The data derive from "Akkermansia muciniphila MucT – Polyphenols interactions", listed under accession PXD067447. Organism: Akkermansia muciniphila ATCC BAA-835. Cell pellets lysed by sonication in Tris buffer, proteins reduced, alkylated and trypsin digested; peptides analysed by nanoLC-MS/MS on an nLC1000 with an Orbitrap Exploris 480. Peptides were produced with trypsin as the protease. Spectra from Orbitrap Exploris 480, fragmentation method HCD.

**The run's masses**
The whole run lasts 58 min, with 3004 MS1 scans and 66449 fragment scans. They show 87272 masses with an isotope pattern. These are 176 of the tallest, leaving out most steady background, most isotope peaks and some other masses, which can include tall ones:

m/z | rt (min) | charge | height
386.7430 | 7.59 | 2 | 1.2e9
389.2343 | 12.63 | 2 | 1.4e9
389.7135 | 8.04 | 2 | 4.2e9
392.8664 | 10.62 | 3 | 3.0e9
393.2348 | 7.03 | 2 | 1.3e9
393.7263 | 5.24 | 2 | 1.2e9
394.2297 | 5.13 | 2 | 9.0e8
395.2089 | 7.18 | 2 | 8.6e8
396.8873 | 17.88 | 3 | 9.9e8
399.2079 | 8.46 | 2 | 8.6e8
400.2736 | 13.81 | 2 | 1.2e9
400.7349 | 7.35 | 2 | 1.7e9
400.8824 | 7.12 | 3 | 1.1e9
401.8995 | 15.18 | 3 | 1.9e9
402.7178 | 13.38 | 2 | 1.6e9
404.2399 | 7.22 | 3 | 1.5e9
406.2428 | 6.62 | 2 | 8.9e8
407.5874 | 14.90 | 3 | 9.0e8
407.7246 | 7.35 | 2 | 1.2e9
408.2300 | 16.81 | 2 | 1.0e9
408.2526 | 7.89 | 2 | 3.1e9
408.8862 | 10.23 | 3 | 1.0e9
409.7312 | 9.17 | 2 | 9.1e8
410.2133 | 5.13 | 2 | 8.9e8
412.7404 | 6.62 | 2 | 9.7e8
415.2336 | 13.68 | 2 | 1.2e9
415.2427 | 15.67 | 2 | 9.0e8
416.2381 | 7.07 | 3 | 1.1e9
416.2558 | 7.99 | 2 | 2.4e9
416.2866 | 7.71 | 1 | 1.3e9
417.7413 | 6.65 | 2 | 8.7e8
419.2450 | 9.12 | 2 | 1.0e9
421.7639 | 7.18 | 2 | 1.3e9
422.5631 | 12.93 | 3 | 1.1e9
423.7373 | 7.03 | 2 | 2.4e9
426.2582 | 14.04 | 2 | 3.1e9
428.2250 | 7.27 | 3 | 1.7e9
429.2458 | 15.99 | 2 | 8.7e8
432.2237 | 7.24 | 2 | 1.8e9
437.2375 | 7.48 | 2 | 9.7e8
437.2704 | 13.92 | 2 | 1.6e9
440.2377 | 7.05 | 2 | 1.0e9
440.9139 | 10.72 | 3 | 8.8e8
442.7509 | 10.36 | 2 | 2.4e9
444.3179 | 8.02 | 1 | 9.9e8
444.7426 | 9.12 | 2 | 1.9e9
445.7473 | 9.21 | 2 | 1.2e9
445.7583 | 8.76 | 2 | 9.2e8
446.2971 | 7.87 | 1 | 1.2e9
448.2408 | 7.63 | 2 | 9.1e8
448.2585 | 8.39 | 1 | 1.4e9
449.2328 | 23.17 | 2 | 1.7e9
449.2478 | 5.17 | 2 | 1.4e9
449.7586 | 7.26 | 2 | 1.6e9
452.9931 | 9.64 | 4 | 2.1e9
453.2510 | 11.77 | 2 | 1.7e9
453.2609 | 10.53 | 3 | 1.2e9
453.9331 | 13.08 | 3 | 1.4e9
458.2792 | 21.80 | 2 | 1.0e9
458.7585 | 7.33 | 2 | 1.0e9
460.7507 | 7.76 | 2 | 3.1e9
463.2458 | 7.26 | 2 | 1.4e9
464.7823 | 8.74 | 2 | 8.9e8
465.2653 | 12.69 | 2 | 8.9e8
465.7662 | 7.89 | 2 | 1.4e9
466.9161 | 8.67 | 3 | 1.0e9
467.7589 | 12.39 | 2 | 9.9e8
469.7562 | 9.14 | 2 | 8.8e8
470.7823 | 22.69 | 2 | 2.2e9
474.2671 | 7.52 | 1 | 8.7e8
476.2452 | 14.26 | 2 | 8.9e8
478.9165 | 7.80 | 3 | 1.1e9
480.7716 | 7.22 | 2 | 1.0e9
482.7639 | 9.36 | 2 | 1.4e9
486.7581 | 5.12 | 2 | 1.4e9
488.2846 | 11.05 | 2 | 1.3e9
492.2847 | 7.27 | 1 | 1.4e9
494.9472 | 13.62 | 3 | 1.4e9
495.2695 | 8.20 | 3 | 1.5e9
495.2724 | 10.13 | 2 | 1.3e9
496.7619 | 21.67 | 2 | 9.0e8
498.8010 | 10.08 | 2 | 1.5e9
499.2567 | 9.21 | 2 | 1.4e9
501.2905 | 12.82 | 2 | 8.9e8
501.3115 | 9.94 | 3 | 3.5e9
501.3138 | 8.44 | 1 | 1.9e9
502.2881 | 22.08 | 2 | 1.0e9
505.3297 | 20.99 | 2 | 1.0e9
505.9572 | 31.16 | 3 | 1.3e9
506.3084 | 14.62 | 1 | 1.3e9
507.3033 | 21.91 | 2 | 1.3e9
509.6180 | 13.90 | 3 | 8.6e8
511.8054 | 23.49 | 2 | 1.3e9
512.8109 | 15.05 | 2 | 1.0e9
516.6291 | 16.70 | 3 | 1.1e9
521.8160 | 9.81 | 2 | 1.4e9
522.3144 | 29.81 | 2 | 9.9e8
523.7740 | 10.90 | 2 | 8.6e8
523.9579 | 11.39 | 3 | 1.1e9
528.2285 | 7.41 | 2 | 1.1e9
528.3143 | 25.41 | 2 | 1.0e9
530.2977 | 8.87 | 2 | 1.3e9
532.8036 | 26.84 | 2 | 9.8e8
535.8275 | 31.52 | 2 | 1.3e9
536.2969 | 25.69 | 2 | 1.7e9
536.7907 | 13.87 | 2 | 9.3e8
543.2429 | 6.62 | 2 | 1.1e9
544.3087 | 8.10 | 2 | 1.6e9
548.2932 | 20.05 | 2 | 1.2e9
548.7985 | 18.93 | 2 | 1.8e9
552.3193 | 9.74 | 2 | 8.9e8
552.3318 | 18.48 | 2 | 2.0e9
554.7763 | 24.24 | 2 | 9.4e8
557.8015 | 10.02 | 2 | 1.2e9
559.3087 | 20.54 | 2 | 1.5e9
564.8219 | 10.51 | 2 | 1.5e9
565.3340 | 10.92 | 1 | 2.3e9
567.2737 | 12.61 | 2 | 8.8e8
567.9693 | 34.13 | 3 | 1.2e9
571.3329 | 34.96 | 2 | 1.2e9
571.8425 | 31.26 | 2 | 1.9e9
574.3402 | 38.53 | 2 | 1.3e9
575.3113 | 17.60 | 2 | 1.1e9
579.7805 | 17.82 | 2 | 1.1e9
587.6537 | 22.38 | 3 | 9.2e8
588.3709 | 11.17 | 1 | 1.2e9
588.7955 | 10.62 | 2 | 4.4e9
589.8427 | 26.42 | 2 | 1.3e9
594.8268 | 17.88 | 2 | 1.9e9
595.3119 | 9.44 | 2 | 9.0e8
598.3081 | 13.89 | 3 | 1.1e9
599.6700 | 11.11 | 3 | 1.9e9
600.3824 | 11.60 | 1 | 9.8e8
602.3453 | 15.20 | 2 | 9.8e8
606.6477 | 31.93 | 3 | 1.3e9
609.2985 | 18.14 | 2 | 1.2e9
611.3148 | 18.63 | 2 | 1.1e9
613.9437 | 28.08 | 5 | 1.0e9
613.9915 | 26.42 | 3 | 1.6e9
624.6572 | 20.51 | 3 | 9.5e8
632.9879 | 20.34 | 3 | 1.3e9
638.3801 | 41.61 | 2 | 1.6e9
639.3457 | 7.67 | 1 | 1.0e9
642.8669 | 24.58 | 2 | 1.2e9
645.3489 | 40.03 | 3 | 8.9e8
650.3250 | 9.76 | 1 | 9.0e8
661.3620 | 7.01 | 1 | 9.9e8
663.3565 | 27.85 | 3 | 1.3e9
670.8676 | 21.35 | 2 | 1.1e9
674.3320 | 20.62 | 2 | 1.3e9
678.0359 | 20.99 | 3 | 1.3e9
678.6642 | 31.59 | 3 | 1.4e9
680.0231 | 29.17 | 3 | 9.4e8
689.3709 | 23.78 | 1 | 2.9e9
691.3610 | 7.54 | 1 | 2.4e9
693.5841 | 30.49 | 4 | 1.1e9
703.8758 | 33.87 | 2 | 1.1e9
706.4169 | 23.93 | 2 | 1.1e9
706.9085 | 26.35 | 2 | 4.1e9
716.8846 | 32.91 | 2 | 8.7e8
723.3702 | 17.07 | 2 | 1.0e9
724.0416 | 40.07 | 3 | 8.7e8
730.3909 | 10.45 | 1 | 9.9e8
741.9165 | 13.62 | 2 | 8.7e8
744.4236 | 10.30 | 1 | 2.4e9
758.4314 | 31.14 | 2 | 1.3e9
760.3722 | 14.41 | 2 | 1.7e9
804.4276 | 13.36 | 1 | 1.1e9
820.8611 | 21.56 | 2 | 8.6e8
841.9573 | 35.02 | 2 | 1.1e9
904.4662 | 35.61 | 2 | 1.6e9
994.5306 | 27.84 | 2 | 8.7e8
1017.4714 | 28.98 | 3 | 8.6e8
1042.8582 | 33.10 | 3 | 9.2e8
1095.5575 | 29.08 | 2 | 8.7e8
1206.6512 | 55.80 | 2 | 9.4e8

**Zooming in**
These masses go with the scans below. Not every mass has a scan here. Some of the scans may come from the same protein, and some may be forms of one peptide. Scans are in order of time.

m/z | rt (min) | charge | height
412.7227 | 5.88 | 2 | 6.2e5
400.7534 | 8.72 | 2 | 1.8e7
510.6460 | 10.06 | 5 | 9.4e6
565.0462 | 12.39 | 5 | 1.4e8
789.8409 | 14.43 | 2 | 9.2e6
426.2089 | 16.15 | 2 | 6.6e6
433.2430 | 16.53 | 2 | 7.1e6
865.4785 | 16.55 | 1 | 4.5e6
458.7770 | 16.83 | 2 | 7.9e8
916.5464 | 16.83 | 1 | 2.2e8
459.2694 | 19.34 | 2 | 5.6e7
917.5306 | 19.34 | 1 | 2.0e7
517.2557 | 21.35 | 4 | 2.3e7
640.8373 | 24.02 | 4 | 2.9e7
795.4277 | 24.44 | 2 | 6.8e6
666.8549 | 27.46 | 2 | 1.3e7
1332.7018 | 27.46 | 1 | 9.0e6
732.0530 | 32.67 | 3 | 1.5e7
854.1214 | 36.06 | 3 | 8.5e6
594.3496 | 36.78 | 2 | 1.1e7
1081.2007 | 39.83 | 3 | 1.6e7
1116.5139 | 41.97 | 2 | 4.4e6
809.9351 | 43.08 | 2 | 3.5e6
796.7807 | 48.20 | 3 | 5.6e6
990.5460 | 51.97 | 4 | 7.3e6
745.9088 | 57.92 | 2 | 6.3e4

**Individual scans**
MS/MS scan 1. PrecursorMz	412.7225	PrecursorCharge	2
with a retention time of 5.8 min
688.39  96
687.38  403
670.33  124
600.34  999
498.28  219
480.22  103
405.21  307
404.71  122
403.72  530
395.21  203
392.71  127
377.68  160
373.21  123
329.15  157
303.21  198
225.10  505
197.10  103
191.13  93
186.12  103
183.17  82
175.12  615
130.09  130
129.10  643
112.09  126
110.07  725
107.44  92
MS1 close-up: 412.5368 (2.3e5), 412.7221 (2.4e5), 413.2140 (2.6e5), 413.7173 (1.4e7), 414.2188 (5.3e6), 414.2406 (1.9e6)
Match: HSPAEKR, 0.95
Fragment assignments:
600.34	y5
110.07	imm(H)
175.12	y1
403.72	parent-H2O++
225.10	b2
687.38	y6
303.21	y2
112.09	imm(R-NH3)
197.10	a2

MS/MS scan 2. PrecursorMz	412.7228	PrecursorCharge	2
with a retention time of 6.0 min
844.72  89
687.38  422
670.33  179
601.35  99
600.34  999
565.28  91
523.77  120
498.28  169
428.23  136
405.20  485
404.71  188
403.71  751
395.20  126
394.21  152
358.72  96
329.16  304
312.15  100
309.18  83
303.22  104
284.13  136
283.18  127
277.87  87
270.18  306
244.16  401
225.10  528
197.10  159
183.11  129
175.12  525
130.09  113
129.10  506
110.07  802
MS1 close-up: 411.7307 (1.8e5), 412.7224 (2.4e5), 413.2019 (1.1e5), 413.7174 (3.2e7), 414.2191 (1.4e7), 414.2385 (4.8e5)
Same precursor as scan 1 and at about the same time. The peaks in common include that scan's b2, y1, y2, y5 and y6.
Match: HSPAEKR, 0.95
Fragment assignments:
600.34	y5
110.07	imm(H)
403.71	parent-H2O++
225.10	b2
175.12	y1
687.38	y6
197.10	a2
303.22	y2
Probably mixed in: RGDVHSR (2+), giving b3 329.16, b4 428.23, y4 498.28, b5 565.28, y6 670.33

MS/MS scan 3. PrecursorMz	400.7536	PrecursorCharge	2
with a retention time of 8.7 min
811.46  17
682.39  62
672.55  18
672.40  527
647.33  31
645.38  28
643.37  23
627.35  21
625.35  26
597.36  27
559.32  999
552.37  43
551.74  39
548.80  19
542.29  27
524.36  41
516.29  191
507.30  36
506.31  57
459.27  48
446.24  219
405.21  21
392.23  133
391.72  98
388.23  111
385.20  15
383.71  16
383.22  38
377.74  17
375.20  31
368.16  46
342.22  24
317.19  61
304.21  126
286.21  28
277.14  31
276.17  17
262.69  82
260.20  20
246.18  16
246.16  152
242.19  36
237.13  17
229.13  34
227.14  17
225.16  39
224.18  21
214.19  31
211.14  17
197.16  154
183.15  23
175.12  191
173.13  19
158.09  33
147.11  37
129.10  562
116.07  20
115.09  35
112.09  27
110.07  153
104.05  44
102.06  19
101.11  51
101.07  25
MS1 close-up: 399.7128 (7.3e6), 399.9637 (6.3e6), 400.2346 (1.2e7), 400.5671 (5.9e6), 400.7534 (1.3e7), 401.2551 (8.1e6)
Match: KILAEAR, 0.99
Fragment assignments:
559.32	y5
672.40	y6
446.24	y4
175.12	y1
246.16	y2
101.11	a1
225.16	b2-NH3
242.19	b2
229.13	y2-NH3
158.09	y1-NH3
214.19	a2
375.20	y3
542.29	y5-NH3
112.09	imm(R-NH3)
224.18	b2-H2O
102.06	imm(E)

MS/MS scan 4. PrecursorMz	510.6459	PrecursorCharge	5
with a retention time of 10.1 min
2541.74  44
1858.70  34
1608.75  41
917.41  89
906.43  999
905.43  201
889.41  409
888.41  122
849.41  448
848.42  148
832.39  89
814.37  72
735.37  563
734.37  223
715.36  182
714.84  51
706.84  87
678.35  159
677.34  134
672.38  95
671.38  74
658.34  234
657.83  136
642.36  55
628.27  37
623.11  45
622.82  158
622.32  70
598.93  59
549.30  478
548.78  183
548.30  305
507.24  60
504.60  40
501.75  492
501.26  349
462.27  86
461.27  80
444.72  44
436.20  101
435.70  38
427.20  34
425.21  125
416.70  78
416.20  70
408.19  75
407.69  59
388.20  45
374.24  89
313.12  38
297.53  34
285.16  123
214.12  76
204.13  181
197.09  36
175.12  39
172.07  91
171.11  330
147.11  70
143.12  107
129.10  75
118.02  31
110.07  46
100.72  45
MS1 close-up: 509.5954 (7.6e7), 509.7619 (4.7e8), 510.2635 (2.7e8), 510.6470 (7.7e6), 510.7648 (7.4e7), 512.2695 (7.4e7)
Match: unidentified
Some peaks fit a peptide that may have been co-isolated: LGNGESSGLGK (2+), giving y1 147.11, b2 171.11, y2 204.13, b3 285.16, y4 374.24, y5 461.27, y6 548.30, y7 677.34, y8 734.37, y9 848.42, y10 905.43

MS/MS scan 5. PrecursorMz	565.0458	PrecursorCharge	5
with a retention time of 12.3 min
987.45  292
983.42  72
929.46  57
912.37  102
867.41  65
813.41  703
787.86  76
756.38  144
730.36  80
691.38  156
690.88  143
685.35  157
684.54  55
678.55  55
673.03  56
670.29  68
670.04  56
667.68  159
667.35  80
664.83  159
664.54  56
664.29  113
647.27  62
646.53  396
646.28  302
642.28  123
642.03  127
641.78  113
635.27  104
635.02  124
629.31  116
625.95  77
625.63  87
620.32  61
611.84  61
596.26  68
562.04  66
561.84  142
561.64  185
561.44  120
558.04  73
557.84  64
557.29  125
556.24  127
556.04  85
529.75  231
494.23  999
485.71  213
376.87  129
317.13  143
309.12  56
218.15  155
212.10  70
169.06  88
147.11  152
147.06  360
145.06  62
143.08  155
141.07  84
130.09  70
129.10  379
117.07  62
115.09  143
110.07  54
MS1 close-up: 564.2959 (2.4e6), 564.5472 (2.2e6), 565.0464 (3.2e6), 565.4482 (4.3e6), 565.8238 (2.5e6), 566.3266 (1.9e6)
Match: no reliable match

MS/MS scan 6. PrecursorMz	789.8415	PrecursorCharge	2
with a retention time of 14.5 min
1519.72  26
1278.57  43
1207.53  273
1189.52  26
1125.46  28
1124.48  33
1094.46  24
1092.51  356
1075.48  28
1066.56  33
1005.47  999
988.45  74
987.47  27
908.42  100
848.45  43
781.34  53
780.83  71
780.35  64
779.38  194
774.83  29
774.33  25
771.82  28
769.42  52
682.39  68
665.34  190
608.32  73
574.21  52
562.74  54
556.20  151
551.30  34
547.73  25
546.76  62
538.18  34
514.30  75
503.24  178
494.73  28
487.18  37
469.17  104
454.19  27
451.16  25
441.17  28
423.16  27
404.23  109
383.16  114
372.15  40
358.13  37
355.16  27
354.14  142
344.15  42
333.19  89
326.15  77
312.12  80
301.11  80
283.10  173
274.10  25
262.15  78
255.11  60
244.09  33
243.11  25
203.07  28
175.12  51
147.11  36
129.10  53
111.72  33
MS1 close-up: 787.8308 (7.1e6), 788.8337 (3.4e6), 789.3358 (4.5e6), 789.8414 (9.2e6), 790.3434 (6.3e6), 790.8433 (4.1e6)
Match: EGGGADSPENGGFAASR, 0.99
Fragment assignments:
1005.47	y10
1092.51	y11
1207.53	y12
779.38	y8
665.34	y7
503.24	y10++
283.10	b4-H2O
556.20	b7-H2O
354.14	b5-H2O
404.23	y4
469.17	b6-H2O
908.42	y9
333.19	y3
301.11	b4
262.15	y2
988.45	y10-NH3
608.32	y6
780.83	parent-H2O++
546.76	y11++
574.21	b7
175.12	y1
1278.57	y13
344.15	a5
372.15	b5
487.18	b6
358.13	internal ENGG
551.30	y5
244.09	b3
1075.48	y11-NH3
494.73	y10-NH3++
203.07	internal DS
987.47	y10-H2O
1189.52	y12-H2O
274.10	internal ADS
243.11	internal GGGA

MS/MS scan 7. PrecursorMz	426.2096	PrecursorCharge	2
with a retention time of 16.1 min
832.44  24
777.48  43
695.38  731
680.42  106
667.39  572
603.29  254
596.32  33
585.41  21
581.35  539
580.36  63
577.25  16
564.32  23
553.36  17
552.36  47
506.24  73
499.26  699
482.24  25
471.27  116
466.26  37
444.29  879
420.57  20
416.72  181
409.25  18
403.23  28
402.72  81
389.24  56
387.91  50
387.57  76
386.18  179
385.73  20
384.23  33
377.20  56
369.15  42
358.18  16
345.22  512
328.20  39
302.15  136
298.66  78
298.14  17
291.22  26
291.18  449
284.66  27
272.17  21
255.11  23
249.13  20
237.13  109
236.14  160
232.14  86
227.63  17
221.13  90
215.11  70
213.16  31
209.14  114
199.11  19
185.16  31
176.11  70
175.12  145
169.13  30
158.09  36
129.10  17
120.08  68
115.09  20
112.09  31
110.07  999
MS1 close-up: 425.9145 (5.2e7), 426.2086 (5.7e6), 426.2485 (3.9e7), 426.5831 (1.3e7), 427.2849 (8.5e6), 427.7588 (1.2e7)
Match: FTPEAMR, 0.90
Fragment assignments:
603.29	y5
175.12	y1
302.15	y5++
221.13	a2
506.24	y4
120.08	imm(F)
377.20	y3
158.09	y1-NH3
112.09	imm(R-NH3)
249.13	b2
Probably mixed in: DRNIPVHVIGR (3+), giving y2 232.14, y3 345.22, b3 386.18, y4 444.29, b4 499.26, y5 581.35, b5 596.32, y6 680.42, b6 695.38, y7 777.48, b7 832.44

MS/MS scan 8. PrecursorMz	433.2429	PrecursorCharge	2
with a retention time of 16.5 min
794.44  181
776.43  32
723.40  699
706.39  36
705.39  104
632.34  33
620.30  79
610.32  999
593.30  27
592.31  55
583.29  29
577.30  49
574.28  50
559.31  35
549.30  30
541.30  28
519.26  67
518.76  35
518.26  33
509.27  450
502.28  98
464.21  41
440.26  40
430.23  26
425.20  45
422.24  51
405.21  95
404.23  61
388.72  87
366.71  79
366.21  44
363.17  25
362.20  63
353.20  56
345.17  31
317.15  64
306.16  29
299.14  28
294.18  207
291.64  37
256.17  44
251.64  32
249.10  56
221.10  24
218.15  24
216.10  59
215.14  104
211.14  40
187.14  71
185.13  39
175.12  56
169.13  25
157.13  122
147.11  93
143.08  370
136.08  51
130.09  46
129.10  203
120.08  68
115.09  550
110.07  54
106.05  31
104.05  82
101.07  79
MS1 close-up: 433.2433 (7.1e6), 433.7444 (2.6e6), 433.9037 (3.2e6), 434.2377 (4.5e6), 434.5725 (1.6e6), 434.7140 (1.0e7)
Match: AALTSQFK, 0.99
Fragment assignments:
610.32	y5
723.40	y6
115.09	a2
509.27	y4
143.08	b2
294.18	y2
129.10	y1-H2O
794.44	y7
157.13	internal AL-CO
705.39	y6-H2O
215.14	internal LT
405.21	y3-NH3
147.11	y1
388.72	y7-H2O++
101.07	imm(Q)
187.14	internal LT-CO
120.08	imm(F)
317.15	internal TSQ
362.20	y6++
404.23	y3-H2O
216.10	internal SQ
353.20	y6-H2O++
592.31	y5-H2O
422.24	y3
130.09	y1-NH3
256.17	b3
464.21	internal TSQF
185.13	internal AL
776.43	y7-H2O
299.14	internal TSQ-H2O
430.23	internal LTSQ
363.17	internal SQF

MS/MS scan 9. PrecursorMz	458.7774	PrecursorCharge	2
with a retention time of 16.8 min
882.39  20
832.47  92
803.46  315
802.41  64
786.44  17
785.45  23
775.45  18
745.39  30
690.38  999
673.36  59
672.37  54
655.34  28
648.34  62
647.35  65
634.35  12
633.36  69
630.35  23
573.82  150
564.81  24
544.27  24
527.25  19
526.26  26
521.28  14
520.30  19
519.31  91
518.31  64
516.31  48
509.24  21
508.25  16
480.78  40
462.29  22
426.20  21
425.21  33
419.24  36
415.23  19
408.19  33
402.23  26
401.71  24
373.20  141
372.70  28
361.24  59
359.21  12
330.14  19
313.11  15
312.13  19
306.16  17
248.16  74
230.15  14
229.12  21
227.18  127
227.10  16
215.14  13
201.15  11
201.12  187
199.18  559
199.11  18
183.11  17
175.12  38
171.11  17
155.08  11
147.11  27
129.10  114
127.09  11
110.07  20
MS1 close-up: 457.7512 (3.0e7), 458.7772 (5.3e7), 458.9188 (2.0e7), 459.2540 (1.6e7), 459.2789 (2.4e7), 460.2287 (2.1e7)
Match: LLGNGTLTK, 0.99
Fragment assignments:
690.38	y7
199.18	a2
803.46	y8
227.18	b2
129.10	y1-H2O
248.16	y2
633.36	y6
361.24	y3
673.36	y7-NH3
672.37	y7-H2O
147.11	y1
402.23	y8++
785.45	y8-H2O
462.29	y4
330.14	internal GNGT
786.44	y8-NH3
171.11	internal LG
230.15	y2-H2O
215.14	internal TL

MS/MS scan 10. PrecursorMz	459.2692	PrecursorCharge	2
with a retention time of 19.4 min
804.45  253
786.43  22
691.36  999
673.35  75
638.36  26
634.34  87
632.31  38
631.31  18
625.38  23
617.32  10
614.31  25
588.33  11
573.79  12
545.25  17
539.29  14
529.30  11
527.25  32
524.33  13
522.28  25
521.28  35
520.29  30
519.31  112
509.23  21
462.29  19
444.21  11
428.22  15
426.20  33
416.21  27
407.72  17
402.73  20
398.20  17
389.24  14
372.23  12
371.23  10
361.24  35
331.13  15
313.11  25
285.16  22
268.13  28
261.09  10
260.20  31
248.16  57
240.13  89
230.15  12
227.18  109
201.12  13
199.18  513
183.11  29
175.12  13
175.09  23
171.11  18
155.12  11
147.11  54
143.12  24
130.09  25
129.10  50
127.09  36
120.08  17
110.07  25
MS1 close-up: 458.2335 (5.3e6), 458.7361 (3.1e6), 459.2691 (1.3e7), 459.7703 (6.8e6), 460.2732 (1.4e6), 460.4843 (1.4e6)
Against scan 9, this peptide measures about 0.98 Da heavier. The peaks in common include scan 9's b2, y1, y2, y3 and y4. Moved by the same mass, divided by the ion's charge: scan 9's y6 to 634.34, y7 to 691.36, y8 to 804.45, y8++ to 402.73.
Match: LLGN[Deamidated]GTLTK, 0.99
Fragment assignments:
691.36	y7
199.18	a2
804.45	y8
519.31	y5
227.18	b2
634.34	y6
673.35	y7-H2O
248.16	y2
147.11	y1
129.10	y1-H2O
361.24	y3
130.09	y1-NH3
143.12	internal LG-CO
786.43	y8-H2O
402.73	y8++
462.29	y4
171.11	internal LG
331.13	internal GN[Deamidated]GT
230.15	y2-H2O

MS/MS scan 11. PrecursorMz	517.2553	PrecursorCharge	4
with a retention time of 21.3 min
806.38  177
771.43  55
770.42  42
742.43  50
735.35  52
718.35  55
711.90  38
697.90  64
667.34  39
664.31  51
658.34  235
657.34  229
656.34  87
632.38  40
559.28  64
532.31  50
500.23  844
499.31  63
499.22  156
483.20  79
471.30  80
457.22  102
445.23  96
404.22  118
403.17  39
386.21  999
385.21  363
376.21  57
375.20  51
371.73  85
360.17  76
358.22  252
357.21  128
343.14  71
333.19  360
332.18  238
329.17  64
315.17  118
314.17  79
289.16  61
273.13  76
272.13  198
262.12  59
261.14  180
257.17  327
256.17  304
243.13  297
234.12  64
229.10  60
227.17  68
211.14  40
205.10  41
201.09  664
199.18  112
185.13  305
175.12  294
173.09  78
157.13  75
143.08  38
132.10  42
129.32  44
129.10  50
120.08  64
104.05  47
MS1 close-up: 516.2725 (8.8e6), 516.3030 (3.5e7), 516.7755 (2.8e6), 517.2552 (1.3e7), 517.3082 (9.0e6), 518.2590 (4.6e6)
Match: not identified

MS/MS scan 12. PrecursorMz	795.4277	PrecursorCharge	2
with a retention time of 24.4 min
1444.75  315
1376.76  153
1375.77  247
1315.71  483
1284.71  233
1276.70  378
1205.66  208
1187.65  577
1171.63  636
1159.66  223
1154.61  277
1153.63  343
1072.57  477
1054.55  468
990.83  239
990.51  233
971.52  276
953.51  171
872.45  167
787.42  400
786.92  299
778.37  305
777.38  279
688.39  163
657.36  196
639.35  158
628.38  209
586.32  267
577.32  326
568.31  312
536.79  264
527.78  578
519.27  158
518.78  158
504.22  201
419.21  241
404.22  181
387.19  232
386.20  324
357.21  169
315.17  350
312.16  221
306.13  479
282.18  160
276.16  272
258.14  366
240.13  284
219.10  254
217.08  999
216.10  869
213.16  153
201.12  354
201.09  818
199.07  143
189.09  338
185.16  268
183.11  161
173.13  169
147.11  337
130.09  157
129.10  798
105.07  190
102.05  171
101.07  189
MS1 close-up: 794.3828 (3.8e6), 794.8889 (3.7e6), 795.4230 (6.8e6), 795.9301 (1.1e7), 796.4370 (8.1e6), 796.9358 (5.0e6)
Match: EKVTQAGGTVTVLSEA, 0.90
Fragment assignments:
217.08	internal SE
216.10	internal GGT
201.09	y2-H2O
1171.63	b12
527.78	b11-H2O++
306.13	y3
1072.57	b11
1054.55	b11-H2O
258.14	b2
201.12	internal VT
315.17	internal GGTV
1153.63	b12-H2O
189.09	internal SE-CO
577.32	b12-H2O++
386.20	b8++
568.31	b5-H2O
240.13	b2-H2O
1154.61	b12-NH3
971.52	b10
185.16	internal VL-CO
586.32	b5
536.79	b11++
219.10	y2
419.21	y4
1284.71	b13
657.36	b6
101.07	imm(Q)
102.05	a1
953.51	b10-H2O
357.21	b3
173.13	internal VT-CO
872.45	b9
183.11	internal VT-H2O
639.35	b6-H2O
213.16	internal VL
199.07	internal SE-H2O

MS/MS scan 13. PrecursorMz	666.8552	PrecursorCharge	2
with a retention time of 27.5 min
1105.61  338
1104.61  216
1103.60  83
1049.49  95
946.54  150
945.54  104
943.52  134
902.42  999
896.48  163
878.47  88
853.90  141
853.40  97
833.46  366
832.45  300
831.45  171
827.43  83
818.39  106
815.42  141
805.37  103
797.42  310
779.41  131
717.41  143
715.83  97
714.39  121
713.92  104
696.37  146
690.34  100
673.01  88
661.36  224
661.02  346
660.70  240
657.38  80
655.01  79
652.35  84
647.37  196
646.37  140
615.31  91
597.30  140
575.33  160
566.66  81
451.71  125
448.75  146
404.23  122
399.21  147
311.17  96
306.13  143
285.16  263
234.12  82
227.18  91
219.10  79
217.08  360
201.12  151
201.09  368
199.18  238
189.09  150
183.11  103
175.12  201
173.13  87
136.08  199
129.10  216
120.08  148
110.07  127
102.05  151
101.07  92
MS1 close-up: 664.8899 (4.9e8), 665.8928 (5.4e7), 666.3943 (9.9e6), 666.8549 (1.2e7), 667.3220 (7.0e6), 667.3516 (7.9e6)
Compared with scan 12, this peptide measures about 257.14 Da lighter. Recurring here: scan 12's y2 and y3. Shifted by that mass: that scan's b9 to 615.31 (b7 here), b11 to 815.42 (b9 here).
Match: VTQAGGTVTVLSEA, 0.90
Fragment assignments:
201.09	y2-H2O
797.42	b9-H2O
896.48	b10-H2O
201.12	b2
102.05	imm(E)
696.37	b8-H2O
306.13	y3
815.42	b9
597.30	b7-H2O
183.11	b2-H2O
311.17	b3-H2O
101.07	imm(Q)
615.31	b7
173.13	a2
219.10	y2
Probably mixed in: LGNFPDDITADR (2+), giving y1 175.12, b3 285.16, y6 690.34, y7 805.37, y8 902.42, y9 1049.49

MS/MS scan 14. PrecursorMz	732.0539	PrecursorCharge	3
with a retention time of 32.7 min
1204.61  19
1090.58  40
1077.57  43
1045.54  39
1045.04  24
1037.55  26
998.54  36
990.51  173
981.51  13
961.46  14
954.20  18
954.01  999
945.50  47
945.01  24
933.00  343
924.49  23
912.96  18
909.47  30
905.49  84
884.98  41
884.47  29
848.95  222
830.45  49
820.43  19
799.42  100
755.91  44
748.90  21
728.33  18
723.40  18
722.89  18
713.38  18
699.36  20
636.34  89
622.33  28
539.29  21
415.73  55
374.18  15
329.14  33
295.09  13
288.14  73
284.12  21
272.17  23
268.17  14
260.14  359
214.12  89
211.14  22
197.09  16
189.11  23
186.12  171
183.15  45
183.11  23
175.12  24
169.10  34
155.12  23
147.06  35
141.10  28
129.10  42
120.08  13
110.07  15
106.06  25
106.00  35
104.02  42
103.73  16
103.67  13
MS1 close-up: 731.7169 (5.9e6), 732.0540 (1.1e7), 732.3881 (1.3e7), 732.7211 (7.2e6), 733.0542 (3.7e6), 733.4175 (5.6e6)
Match: NVDPAVTAYVEEDRKLFAR isolated at M+1, 0.90
Fragment assignments:
933.00	y16++
848.95	y14++
990.51	y17++
186.12	a2
799.42	y13++
214.12	b2
884.98	y15++ 13C
329.14	b3
884.47	y15++
622.33	y16+++
175.12	y1
924.49	y16-NH3++
748.90	y12++
284.12	internal DPA
713.38	y11++
197.09	b2-NH3
268.17	internal PAV
120.08	imm(F)
981.51	y17-H2O++

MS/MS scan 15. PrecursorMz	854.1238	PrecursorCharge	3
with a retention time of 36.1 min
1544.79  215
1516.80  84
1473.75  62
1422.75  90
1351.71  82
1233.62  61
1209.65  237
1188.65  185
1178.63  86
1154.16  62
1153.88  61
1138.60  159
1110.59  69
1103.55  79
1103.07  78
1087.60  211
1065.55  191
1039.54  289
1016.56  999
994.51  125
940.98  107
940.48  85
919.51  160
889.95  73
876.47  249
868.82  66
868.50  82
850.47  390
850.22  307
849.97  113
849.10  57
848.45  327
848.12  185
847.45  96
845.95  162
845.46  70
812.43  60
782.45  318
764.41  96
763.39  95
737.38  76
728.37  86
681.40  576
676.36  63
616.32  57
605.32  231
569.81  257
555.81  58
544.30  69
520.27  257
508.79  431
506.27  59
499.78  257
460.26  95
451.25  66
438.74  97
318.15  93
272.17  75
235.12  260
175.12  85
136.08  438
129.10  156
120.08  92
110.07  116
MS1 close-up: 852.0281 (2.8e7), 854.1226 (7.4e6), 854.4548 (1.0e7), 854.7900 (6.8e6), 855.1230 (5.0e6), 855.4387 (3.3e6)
Match: SRQPFFLYVAYTAPHTPLQAPR, 0.99
Fragment assignments:
1016.56	y9
681.40	y6
136.08	imm(Y)
508.79	y9++
848.45	parent-NH3+++
782.45	y7
1039.54	b8
235.12	internal PH
499.78	y9-H2O++
520.27	b8++
569.81	b9++
876.47	b7
1209.65	b10
605.32	b10++
1544.79	b13
1087.60	y10
1188.65	y11
848.12	parent-H2O+++
919.51	y8
1138.60	b9
110.07	imm(H)
940.98	b16++ 13C
438.74	b7++
460.26	y8++
763.39	b6
120.08	imm(F)
1422.75	y13
728.37	b12-H2O++
940.48	b16++
175.12	y1
1516.80	a13
1351.71	y12
737.38	b12++
272.17	y2
889.95	b15++
544.30	y10++
451.25	y8-H2O++
676.36	y12++
1473.75	b12
616.32	b5
Probably mixed in: QTETAIAFGATGIGLCR (2+), giving y9 847.45, y10 994.51, y11 1065.55, y12 1178.63

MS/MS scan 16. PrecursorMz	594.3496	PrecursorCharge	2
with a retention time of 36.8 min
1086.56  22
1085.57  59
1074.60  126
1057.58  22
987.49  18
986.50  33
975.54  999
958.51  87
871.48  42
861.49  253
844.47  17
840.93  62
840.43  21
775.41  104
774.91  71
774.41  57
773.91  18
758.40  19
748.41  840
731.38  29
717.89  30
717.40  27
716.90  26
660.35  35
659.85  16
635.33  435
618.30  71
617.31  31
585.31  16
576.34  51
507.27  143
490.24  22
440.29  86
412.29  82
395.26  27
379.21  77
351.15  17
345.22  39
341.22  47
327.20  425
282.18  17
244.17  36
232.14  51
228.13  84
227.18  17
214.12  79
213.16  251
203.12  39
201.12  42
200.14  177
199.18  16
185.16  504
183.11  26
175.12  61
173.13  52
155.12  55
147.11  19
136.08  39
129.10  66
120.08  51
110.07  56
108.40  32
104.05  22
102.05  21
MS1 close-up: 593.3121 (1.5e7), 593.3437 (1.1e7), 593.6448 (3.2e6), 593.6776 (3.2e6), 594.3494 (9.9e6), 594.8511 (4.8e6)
Match: IVNILQQFGR, 0.99
Fragment assignments:
975.54	y8
748.41	y6
185.16	a2
635.33	y5
327.20	b3
861.49	y7
213.16	b2
200.14	internal NI-CO
507.27	y4
1074.60	y9
958.51	y8-NH3
440.29	b4
228.13	internal NI
412.29	a4
214.12	internal VN
379.21	y3
618.30	y5-NH3
175.12	y1
120.08	imm(F)
232.14	y2
341.22	internal NIL
731.38	y6-NH3
490.24	y4-NH3
1057.58	y9-NH3
844.47	y7-NH3
227.18	internal IL
199.18	internal IL-CO

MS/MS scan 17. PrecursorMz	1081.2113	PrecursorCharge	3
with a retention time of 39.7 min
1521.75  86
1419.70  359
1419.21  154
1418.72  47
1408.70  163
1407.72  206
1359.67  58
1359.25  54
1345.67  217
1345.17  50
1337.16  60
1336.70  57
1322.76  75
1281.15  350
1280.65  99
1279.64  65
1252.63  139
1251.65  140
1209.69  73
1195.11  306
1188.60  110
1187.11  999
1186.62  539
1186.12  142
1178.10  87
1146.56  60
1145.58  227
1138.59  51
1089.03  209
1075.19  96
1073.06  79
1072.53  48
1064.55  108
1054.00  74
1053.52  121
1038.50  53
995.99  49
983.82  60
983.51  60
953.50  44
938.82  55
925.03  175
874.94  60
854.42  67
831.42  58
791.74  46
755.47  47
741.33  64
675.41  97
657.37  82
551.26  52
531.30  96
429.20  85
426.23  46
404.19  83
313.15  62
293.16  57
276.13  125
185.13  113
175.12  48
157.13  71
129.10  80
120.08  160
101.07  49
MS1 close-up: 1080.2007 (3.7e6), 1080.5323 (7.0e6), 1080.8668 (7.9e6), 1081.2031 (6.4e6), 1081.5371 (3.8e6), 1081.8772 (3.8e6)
Match: no reliable match

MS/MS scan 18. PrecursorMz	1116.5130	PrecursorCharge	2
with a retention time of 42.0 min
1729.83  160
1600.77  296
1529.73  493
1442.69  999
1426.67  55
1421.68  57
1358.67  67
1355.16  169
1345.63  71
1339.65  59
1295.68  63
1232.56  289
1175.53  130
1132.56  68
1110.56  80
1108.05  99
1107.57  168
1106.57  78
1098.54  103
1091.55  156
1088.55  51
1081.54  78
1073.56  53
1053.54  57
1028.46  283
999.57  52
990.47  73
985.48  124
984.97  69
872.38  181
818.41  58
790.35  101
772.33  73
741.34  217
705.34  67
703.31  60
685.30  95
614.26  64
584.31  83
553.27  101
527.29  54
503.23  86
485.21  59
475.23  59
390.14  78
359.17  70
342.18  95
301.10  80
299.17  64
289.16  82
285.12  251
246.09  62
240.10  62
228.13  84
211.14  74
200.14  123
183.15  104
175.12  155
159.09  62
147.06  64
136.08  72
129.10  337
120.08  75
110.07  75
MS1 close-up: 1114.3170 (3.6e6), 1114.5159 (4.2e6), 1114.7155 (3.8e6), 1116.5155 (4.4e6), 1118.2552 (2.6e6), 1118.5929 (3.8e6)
Match: GSC[Propionamide]ALEASPLGFGVMGMTYNR, 0.70
Fragment assignments:
1442.69	y13
1529.73	y14
1600.77	y15
1232.56	y11
1028.46	y9
741.34	y6
872.38	y7
1729.83	y16
175.12	y1
1175.53	y10
183.15	internal PL-CO
790.35	b8
553.27	y4
685.30	b7-H2O
503.23	b5
289.16	y2
301.10	b3-H2O
390.14	b4
120.08	imm(F)
211.14	internal PL
772.33	b8-H2O
136.08	imm(Y)
1345.63	y12
359.17	internal C[Propionamide]AL
614.26	b6-H2O
703.31	b7
485.21	b5-H2O
475.23	a5

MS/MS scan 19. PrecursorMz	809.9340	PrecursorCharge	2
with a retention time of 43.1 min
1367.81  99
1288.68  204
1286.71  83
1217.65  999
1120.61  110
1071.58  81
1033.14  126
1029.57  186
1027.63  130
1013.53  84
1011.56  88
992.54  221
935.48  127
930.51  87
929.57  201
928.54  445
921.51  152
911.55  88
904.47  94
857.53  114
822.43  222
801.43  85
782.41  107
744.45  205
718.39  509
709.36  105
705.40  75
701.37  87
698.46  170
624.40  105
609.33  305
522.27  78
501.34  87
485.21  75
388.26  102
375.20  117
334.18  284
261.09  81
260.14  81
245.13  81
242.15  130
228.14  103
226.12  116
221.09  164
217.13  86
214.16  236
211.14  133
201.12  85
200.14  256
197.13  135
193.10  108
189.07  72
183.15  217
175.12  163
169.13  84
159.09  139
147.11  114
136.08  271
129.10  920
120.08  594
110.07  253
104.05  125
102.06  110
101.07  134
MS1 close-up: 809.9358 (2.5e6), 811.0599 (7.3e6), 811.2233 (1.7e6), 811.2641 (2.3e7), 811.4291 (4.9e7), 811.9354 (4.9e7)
Match: GMTSSQVALGWLLQK, 0.90
Fragment assignments:
129.10	y1-H2O
744.45	y6
159.09	imm(W)
101.07	imm(Q)
1027.63	y9
104.05	imm(M)
857.53	y7
147.11	y1
388.26	y3
911.55	y8-NH3
501.34	y4
801.43	parent-NH3++
189.07	b2

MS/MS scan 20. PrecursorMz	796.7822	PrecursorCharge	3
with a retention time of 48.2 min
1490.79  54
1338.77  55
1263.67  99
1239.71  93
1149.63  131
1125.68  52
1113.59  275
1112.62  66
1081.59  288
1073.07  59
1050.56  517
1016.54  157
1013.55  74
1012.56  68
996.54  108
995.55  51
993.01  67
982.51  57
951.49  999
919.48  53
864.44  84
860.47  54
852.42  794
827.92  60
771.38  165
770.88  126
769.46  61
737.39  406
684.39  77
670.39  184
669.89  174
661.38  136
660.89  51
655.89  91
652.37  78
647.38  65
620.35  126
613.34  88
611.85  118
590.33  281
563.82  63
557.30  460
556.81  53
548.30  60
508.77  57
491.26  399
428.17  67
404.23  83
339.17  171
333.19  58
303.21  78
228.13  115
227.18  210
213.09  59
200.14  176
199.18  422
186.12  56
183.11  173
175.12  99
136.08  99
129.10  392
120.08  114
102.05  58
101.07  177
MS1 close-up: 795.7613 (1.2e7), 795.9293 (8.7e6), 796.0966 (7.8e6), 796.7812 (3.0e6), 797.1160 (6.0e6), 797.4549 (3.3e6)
Match: LLGNGTLTKNLNVVVDFVSASAR, 0.99
Fragment assignments:
951.49	y9
852.42	y8
1050.56	y10
199.18	a2
737.39	y7
491.26	y5
1081.59	y21++
590.33	y6
227.18	b2
670.39	b13++ 13C
200.14	internal NL-CO
669.89	b13++
661.38	b13-NH3++
1149.63	y11
620.35	b12++
611.85	b12-NH3++
228.13	internal NL
120.08	imm(F)
1263.67	y12
175.12	y1
1239.71	b12
404.23	y4
652.37	b7-NH3
1073.07	y21-NH3++
333.19	y3
1338.77	b13
860.47	y16++
1490.79	y14
995.55	b10-NH3

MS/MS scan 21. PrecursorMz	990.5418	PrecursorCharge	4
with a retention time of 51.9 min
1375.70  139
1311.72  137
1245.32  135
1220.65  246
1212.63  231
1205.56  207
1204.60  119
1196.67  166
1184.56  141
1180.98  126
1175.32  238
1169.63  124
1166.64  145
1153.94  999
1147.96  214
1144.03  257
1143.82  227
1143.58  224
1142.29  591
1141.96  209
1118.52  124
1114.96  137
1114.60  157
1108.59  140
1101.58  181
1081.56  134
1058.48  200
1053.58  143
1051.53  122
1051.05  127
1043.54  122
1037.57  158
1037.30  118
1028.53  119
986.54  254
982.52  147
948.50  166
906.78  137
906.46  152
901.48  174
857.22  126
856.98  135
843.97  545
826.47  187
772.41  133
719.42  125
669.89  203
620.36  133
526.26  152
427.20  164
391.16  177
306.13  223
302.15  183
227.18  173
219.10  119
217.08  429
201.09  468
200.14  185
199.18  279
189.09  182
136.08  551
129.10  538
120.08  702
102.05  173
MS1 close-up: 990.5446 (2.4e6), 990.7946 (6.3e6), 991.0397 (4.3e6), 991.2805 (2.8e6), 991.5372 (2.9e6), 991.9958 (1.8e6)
Compared with scan 20, the neutral mass is about 1570.81 Da heavier. The peaks in common include scan 20's b2, b12++ and b13++.
Match: LLGNGTLTKNLNVVVDFVSASAREKVTQAGGTVTVLSEA, 0.60
Fragment assignments:
120.08	imm(F)
201.09	y2-H2O
199.18	a2
306.13	y3
1147.96	b34+++
669.89	b13++
826.47	b16++
102.05	imm(E)
227.18	b2
620.36	b12++
1180.98	b35+++
719.42	b14++
219.10	y2

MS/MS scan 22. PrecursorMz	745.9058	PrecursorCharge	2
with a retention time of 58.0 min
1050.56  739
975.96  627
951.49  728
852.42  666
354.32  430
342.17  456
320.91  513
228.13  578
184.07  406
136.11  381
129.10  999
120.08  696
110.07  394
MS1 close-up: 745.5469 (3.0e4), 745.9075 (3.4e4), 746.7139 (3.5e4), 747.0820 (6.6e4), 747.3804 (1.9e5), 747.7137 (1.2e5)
Compared with scan 20, this peptide measures about 897.53 Da lighter. The peaks in common include that scan's y8, y9 and y10.
Match: NLNVVVDFVSASAR, 0.90
Fragment assignments:
1050.56	y10
951.49	y9
120.08	imm(F)
852.42	y8
228.13	b2
342.17	b3

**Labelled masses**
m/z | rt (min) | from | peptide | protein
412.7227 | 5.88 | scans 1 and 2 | HSPAEKR | Sulfatase (B2UPC5)
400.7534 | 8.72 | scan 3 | KILAEAR | Lipoprotein (B2ULD7)
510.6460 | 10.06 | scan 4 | unassigned | -
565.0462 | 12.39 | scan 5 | unassigned | -
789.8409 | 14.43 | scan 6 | EGGGADSPENGGFAASR | Aldo/keto reductase (B2URA0)
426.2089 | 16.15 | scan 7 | FTPEAMR | Aldo/keto reductase (B2URA0)
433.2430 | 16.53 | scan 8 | AALTSQFK | Sulfatase (B2UPC5)
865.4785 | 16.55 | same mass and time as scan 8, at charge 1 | AALTSQFK | Sulfatase (B2UPC5)
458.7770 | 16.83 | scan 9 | LLGNGTLTK | rplO
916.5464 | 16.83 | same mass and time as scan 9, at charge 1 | LLGNGTLTK | rplO
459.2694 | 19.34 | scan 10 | LLGN[Deamidated]GTLTK | rplO
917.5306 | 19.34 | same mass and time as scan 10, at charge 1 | LLGN[Deamidated]GTLTK | rplO
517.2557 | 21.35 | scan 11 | unassigned | -
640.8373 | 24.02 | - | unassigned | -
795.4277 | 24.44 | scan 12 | EKVTQAGGTVTVLSEA | rplO
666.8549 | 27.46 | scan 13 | VTQAGGTVTVLSEA | rplO
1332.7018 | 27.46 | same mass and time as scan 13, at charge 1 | VTQAGGTVTVLSEA | rplO
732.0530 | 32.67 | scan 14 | NVDPAVTAYVEEDRKLFAR isolated at M+1 | Lipoprotein (B2ULD7)
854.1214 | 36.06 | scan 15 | SRQPFFLYVAYTAPHTPLQAPR | Sulfatase (B2UPC5)
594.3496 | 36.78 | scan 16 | IVNILQQFGR | Aldo/keto reductase (B2URA0)
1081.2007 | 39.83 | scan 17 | unassigned | -
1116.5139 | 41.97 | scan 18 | GSC[Propionamide]ALEASPLGFGVMGMTYNR (uncertain) | Aldo/keto reductase (B2URA0), if the peptide is right
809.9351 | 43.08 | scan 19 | GMTSSQVALGWLLQK | Aldo/keto reductase (B2URA0)
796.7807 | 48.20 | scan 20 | LLGNGTLTKNLNVVVDFVSASAR | rplO
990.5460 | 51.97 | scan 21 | LLGNGTLTKNLNVVVDFVSASAREKVTQAGGTVTVLSEA (uncertain) | rplO, if the peptide is right
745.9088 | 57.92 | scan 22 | NLNVVVDFVSASAR | rplO

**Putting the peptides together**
- Scans 1, 2, 8 and 15: 3 peptides of Sulfatase (Amuc_0565, B2UPC5). These scans cover residues 212-233, 475-482 and 532-538 of its 542 residues.
- Scans 3 and 14: 2 peptides of Lipoprotein (Amuc_0081, B2ULD7). These scans cover residues 88-106 and 148-154 of its 192 residues.
- Scans 6, 7, 16 and 19: 4 peptides of Aldo/keto reductase (Amuc_1160, B2URA0). These scans cover residues 35-51, 286-292, 297-306 and 309-323 of its 382 residues. Scan 18 may belong here too.
- Scans 9, 10, 12, 13, 20 and 22: 5 peptides of Large ribosomal subunit protein uL15 (rplO, B2UQM8). These scans cover residues 114-152 of its 152 residues. Scan 21 may belong here too.